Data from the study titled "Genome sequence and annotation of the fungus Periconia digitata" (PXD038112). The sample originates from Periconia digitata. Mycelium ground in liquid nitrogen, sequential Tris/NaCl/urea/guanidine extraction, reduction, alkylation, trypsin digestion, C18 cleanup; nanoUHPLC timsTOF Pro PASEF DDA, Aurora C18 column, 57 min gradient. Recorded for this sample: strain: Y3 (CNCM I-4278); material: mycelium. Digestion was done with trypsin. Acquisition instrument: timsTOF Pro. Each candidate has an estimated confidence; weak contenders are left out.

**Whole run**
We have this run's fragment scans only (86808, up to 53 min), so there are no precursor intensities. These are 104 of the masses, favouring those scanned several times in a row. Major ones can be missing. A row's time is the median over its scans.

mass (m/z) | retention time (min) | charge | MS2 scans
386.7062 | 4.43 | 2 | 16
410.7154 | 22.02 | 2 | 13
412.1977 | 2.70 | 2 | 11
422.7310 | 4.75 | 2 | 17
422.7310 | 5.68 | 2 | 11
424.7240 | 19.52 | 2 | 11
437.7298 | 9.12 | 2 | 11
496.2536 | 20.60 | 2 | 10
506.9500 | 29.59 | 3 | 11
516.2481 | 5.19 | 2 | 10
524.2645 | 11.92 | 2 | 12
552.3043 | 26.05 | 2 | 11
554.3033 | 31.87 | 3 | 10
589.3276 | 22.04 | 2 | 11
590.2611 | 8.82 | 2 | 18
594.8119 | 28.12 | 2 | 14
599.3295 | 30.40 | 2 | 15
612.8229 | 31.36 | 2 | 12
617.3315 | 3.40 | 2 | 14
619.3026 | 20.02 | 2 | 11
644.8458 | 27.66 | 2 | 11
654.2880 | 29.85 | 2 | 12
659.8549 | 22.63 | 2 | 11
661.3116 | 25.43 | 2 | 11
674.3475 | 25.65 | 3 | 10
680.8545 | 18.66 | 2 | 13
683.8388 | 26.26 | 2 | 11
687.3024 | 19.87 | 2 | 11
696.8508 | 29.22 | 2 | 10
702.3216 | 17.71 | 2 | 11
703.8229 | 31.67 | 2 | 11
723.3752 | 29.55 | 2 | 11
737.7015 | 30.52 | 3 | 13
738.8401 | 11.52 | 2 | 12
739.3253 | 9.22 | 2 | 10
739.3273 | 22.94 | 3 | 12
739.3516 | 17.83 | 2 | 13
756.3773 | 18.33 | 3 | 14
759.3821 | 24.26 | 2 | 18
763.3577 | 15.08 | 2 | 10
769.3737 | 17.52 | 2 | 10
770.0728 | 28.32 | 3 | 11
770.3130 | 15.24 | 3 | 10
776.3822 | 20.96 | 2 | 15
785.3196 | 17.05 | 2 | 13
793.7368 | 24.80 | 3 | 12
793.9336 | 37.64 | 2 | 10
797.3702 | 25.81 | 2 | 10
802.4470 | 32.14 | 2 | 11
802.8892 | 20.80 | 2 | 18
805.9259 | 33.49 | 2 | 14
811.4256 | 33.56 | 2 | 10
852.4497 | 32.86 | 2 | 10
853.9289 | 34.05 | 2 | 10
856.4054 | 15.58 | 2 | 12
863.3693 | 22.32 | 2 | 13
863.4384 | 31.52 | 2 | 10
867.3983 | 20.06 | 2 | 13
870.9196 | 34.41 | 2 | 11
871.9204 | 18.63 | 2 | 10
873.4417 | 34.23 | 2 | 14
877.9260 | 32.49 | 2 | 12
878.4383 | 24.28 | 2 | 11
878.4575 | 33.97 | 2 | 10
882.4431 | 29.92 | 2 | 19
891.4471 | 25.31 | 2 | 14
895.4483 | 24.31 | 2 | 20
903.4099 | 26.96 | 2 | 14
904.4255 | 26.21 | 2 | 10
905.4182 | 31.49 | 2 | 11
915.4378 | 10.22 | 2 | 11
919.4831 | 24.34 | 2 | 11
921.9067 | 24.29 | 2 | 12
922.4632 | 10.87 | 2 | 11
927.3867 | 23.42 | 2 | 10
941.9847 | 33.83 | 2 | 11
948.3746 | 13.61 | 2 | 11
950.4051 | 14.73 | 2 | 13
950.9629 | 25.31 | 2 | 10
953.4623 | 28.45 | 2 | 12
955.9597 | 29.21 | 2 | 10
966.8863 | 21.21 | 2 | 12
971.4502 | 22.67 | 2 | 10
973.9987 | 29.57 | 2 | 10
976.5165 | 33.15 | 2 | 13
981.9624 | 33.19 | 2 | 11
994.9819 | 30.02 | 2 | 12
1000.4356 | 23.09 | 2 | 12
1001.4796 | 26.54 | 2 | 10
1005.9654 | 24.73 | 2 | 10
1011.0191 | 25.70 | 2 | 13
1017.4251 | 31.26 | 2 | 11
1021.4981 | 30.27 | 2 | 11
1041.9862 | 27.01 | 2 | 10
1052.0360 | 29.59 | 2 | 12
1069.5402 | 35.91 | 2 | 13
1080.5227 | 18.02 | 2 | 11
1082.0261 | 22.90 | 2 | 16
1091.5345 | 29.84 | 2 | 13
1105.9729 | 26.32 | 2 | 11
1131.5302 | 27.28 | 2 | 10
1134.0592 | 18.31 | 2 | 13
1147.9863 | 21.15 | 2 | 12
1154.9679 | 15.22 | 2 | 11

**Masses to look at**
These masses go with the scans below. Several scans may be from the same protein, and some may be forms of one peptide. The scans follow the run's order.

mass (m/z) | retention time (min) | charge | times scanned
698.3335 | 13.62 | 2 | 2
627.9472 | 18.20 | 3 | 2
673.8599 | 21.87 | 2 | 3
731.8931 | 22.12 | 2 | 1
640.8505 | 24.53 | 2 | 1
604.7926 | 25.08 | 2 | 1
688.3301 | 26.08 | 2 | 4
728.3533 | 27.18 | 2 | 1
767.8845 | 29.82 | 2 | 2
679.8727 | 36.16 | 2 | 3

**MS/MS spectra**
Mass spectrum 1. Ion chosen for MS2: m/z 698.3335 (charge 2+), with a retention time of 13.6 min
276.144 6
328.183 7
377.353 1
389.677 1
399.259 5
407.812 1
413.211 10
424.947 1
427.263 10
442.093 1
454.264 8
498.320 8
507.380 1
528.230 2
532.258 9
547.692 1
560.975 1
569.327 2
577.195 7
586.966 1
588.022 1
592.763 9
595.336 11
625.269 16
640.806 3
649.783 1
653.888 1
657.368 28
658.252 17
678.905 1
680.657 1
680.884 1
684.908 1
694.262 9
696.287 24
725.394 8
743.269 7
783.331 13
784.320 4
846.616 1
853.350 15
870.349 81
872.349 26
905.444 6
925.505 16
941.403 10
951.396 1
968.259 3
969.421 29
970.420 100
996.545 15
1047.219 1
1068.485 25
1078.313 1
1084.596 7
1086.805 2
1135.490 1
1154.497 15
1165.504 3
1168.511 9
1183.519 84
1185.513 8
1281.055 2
Sequence: unknown

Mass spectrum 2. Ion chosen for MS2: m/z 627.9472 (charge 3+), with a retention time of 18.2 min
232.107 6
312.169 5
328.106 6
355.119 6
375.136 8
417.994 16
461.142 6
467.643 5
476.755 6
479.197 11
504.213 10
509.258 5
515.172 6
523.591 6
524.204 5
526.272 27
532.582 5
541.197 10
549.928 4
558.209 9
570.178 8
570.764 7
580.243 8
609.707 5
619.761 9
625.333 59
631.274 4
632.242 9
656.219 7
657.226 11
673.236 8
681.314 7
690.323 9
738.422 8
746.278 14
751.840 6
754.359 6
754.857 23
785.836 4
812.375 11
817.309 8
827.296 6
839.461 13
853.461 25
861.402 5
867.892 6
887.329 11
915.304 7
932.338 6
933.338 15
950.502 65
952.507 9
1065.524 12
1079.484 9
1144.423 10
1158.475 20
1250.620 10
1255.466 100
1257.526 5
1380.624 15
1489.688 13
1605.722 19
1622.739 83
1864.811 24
Sequence: C(+57.02)VDQENADPDIVVDHR
Certainty: almost certain
Identified fragments: y14 (1622.739) | y8 (950.502) | y5 (625.333) | y4 (526.272) | y7 (853.461) | y14-NH3 (1605.722) | b6 (746.278) | y13-H2O (1489.688) | y9 (1065.524) | b10 (1144.423) | y11 (1250.620) | b5 (632.242) | y12^2 (690.323) | b3 (375.136) | y6 (738.422) | b7 (817.309) | y12-H2O^2 (681.314) | b8-NH3 (915.304) | y13^2 (754.359) | b8 (932.338) | a2 (232.107) | y15^2 (861.402) | b11 (1257.526)

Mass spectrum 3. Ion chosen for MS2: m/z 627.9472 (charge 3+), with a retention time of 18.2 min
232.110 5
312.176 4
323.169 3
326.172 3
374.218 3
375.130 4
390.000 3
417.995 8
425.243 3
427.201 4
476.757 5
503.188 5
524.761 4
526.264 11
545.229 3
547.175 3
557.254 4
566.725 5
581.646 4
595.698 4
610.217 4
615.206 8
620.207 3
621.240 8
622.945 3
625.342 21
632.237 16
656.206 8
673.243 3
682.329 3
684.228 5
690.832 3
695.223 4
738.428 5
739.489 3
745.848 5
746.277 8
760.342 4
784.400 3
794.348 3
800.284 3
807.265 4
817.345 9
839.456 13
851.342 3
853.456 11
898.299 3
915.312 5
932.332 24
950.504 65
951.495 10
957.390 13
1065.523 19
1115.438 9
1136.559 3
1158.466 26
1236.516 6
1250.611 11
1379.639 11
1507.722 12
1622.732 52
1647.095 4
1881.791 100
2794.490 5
The same precursor as scan 2 and at about the same time. Shared peaks include scan 2's y4, y5, y6, y7, y8, y9, y11 and y14.
Sequence: C(+57.02)VDQENADPDIVVDHR
Certainty: almost certain
Identified fragments: y8 (950.504) | y14 (1622.732) | b8 (932.332) | y5 (625.342) | y9 (1065.523) | b5 (632.237) | y13 (1507.722) | y11 (1250.611) | y12 (1379.639) | y4 (526.264) | y7 (853.456) | b5-NH3 (615.206) | b6 (746.277) | b8-NH3 (915.312) | a2 (232.110) | y6 (738.428) | b4 (503.188) | y13-NH3^2 (745.848) | y2 (312.176) | y9-NH3^2 (524.761) | b3 (375.130) | y3 (427.201) | b7-NH3 (800.284) | int(PDI) (326.172) | y10 (1136.559)

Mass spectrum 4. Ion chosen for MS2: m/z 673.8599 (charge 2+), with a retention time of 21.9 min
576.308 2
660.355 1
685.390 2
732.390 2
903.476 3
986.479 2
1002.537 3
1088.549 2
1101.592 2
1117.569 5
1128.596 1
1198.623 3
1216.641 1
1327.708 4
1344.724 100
Sequence: LSTEALGVGTATAR
Certainty: about even
Identified fragments: b12 (1101.592) | y6 (576.308) | y8 (732.390) | y13-NH3 (1216.641) | y12-H2O (1128.596)

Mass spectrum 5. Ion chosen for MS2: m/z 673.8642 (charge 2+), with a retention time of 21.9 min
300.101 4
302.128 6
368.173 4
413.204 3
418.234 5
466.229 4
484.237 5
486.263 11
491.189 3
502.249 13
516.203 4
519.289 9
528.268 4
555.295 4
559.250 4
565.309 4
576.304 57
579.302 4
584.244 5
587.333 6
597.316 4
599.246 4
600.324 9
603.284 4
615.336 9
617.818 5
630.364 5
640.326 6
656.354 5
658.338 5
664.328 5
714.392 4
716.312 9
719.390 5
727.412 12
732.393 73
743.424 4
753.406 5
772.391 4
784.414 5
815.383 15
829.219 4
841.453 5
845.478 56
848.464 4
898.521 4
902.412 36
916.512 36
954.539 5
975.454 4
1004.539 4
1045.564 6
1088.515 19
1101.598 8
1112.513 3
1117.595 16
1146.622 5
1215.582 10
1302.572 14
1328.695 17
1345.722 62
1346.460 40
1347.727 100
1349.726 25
Sequence: LSTEALGVGTATAR
Certainty: almost certain
Identified fragments: y8 (732.393) | y6 (576.304) | y9 (845.478) | y10 (916.512) | b5 (502.249) | y5 (519.289) | b6 (615.336) | b12 (1101.598) | y11 (1045.564) | b8-H2O (753.406) | y12 (1146.622) | b5-H2O (484.237) | y4 (418.234) | b6-H2O (597.316) | y10-H2O (898.521) | y8-H2O (714.392) | b4-H2O (413.204)

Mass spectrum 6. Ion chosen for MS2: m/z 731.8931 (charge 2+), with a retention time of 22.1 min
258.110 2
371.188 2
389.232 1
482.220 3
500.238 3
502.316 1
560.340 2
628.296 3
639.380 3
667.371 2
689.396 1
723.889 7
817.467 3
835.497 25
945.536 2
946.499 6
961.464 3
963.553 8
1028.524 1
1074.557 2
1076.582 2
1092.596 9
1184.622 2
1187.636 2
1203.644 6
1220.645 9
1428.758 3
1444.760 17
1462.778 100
Sequence: ELQEQPVHLLEK
Certainty: almost certain
Identified fragments: precursor (1462.778) | y7 (835.497) | y9 (1092.596) | y10 (1220.645) | y8 (963.553) | y10-NH3 (1203.644) | b8 (961.464) | b5 (628.296) | y5 (639.380) | b4 (500.238) | b4-H2O (482.220) | b10 (1187.636) | y8-H2O (945.536) | b9 (1074.557) | y11^2 (667.371) | b3 (371.188) | int(PVHLLE) (689.396) | y3 (389.232) | y4 (502.316)

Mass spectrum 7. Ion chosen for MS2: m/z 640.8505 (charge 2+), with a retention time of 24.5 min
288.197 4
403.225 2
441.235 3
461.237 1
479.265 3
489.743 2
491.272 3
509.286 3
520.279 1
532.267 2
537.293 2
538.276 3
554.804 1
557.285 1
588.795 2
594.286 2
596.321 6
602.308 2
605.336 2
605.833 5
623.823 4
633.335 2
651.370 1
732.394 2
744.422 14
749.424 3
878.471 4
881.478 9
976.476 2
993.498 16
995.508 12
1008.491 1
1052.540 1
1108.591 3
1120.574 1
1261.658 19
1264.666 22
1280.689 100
Sequence: ATLNHLVEDLR
Certainty: almost certain
Identified fragments: precursor (1280.689) | b9 (993.498) | y6 (744.422) | y8 (995.508) | y7 (881.478) | y10-H2O^2 (596.321) | b8 (878.471) | y2 (288.197) | y9 (1108.591) | y7^2 (441.235) | b7 (749.424) | b6-NH3 (633.335) | b9-NH3 (976.476) | y3 (403.225) | y8-NH3^2 (489.743) | y10^2 (605.336) | y4 (532.267) | b7-NH3 (732.394) | y9^2 (554.804)

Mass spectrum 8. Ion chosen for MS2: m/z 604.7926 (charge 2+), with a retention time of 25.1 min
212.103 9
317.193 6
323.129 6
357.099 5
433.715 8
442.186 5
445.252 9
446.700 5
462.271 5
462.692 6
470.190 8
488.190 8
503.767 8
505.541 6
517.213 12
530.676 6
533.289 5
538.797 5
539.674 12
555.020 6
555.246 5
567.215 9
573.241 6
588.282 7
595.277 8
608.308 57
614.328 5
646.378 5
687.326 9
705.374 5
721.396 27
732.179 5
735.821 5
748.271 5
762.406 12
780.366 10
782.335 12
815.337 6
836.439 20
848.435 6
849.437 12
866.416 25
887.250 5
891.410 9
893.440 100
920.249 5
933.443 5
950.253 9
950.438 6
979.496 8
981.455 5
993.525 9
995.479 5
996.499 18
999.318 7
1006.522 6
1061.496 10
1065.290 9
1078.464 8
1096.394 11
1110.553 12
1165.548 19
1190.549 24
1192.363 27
Sequence: SDIGDLYQAAR
Certainty: almost certain
Identified fragments: y8 (893.440) | y5 (608.308) | y6 (721.396) | y7 (836.439) | y4 (445.252) | b5 (488.190) | y9^2 (503.767) | b5-H2O (470.190) | y3 (317.193) | y9 (1006.522)

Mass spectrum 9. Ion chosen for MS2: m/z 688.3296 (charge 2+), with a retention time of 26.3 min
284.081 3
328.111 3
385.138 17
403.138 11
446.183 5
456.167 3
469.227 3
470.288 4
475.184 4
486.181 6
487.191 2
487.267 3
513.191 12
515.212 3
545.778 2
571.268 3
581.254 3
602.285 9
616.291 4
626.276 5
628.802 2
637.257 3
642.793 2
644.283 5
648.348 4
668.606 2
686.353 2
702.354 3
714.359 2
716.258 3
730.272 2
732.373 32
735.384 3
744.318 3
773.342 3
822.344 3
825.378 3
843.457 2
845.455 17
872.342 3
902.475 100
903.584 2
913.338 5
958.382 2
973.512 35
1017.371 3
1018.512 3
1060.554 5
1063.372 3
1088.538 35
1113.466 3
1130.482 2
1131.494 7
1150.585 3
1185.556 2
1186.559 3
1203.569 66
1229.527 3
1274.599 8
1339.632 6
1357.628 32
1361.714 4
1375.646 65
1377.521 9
Sequence: TADDAGLEDELVK
Certainty: almost certain
Identified fragments: y8 (902.475) | y11 (1203.569) | precursor (1375.646) | y9 (973.512) | y10 (1088.538) | y6 (732.373) | y7 (845.455) | b6-H2O (513.191) | b4 (403.138) | y11^2 (602.285) | y12 (1274.599) | b7 (644.283) | b7-H2O (626.276) | a7 (616.291) | y11-H2O isotope (1186.559) | b5-H2O (456.167) | b11 (1130.482) | y11-H2O (1185.556) | y6-H2O (714.359) | y12-H2O^2 (628.802)

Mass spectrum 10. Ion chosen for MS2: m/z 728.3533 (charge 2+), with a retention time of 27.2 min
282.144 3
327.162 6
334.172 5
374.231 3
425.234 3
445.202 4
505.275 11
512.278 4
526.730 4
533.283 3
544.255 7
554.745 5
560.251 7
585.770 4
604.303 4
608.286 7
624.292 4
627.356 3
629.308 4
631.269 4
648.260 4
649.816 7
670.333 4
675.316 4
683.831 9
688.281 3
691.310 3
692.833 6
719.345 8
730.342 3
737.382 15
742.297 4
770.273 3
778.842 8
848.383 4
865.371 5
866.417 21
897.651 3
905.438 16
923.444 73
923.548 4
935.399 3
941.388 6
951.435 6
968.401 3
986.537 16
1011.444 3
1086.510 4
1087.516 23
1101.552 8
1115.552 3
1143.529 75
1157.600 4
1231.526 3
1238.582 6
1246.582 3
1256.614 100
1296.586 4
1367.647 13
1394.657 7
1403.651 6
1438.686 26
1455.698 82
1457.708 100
Sequence: AQLGYGEEFSINK
Certainty: almost certain
Identified fragments: y11 (1256.614) | y10 (1143.529) | y8 (923.444) | y7 (866.417) | y8-H2O (905.438) | y6 (737.382) | y12-NH3 (1367.647) | y12-H2O^2 (683.831) | y12^2 (692.833) | y9 (1086.510) | b8 (848.383)

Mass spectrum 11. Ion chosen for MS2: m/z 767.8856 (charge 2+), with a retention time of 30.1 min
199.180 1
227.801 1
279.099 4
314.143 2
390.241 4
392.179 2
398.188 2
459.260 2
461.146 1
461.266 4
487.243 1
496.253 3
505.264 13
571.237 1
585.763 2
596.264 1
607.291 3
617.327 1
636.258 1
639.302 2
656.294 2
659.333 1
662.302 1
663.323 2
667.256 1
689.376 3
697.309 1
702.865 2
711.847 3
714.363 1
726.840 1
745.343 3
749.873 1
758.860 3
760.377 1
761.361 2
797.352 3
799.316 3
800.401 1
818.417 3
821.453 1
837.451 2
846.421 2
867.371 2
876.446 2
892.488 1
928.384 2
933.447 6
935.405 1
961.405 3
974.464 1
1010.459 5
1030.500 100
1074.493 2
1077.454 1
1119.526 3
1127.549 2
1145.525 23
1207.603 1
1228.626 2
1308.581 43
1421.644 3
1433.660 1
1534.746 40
Sequence: ILYDPDEDINLSK
Certainty: almost certain
Identified fragments: y9 (1030.500) | y11 (1308.581) | precursor (1534.746) | y10 (1145.525) | b4 (505.264) | y8 (933.447) | y4 (461.266) | b3 (390.241) | y12 (1421.644) | y7 (818.417) | b8 (961.405) | y6 (689.376) | b9 (1074.493) | int(LYD) (392.179) | y7-H2O (800.401) | b4-H2O (487.243) | a2 (199.180)

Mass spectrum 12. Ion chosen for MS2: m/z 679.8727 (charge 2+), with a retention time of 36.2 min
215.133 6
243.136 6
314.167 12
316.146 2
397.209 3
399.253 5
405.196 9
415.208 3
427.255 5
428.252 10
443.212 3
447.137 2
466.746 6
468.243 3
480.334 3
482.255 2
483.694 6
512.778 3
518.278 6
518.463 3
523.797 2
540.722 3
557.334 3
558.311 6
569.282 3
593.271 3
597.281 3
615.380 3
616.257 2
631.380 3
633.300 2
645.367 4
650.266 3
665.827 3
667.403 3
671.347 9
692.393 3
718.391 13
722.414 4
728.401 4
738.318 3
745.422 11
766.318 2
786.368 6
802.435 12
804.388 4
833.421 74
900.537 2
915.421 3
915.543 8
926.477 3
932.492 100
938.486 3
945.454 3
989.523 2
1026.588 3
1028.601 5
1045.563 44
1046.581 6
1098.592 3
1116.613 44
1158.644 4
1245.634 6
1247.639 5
Sequence: LEALVDSLLEEK
Certainty: almost certain
Identified fragments: y8 (932.492) | y7 (833.421) | y10 (1116.613) | y9 (1045.563) | y6 (718.391) | b3 (314.167) | precursor-NH3^2 (671.347) | y3 (405.196) | b2 (243.136) | y11 (1245.634) | y8^2 (466.746) | y4 (518.278) | b4 (427.255) | y10-H2O (1098.592) | int(DSL) (316.146)

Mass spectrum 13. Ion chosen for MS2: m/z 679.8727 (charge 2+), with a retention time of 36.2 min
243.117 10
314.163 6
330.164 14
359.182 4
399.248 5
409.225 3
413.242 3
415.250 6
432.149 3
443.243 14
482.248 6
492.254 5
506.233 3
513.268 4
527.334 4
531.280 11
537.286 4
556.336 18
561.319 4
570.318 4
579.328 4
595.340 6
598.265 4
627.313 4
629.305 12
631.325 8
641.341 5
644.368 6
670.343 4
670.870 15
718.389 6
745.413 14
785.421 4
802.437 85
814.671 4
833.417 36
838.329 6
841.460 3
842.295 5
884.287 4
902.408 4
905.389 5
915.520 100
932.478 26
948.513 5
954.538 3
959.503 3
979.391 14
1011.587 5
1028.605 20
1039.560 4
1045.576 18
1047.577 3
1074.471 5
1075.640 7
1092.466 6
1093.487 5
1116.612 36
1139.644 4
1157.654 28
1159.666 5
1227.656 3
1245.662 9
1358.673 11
The same precursor as scan 12 and at about the same time. Shared peaks include scan 12's b3, y6, y7, y8, y9 and y10.
Sequence: LEALVDSLLEEK
Certainty: almost certain
Identified fragments: y7 (833.417) | y10 (1116.612) | y8 (932.478) | y9 (1045.576) | precursor-H2O^2 (670.870) | y11 (1245.662) | b3 (314.163) | y6 (718.389) | b6 (641.341) | b8 (841.460) | b9 (954.538) | y11-H2O (1227.656)
Looks chimeric with: TVEILGTLENLR, charge 2, m/z 679.38; its peaks: b3 (330.164) | b4 (443.243) | y4 (531.280) | y5 (644.368) | y6 (745.413) | y7 (802.437) | y8 (915.520) | y9 (1028.605)

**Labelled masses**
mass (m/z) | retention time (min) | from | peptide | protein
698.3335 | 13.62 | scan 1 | not assigned | -
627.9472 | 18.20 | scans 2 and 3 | C(+57.02)VDQENADPDIVVDHR | Zn(2)-C6 fungal-type domain-containing protein (A0A9W4UUF7)
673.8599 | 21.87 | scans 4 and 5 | LSTEALGVGTATAR | Ubiquitin-activating enzyme E1-like (A0A9W4U4R5)
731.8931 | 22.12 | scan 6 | ELQEQPVHLLEK | Ubiquitin-activating enzyme E1-like (A0A9W4U4R5)
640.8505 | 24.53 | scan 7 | ATLNHLVEDLR | Ubiquitin-activating enzyme E1-like (A0A9W4U4R5)
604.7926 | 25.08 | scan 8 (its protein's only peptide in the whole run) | SDIGDLYQAAR | Beta-galactosidase (A0A9W4UD46) (rests on one peptide)
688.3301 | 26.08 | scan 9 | TADDAGLEDELVK | Ubiquitin-activating enzyme E1-like (A0A9W4U4R5)
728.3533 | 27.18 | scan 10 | AQLGYGEEFSINK | Ubiquitin-activating enzyme E1-like (A0A9W4U4R5)
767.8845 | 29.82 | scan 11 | ILYDPDEDINLSK | Ubiquitin-activating enzyme E1-like (A0A9W4U4R5)
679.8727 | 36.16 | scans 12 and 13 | LEALVDSLLEEK | Zn(2)-C6 fungal-type domain-containing protein (A0A9W4UUF7)

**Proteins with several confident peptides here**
- Scans 2, 3, 12 and 13: 2 peptides of Zn(2)-C6 fungal-type domain-containing protein (PDIGIT_LOCUS14869, A0A9W4UUF7). These scans cover residues 50-65 and 75-86 of its 805 residues.
- Scans 5, 6, 7, 9, 10 and 11: 6 peptides of Ubiquitin-activating enzyme E1-like (PDIGIT_LOCUS681, A0A9W4U4R5). These scans cover residues 287-300, 456-479, 483-495, 530-541 and 585-597 of its 628 residues. Scan 4 may belong here too.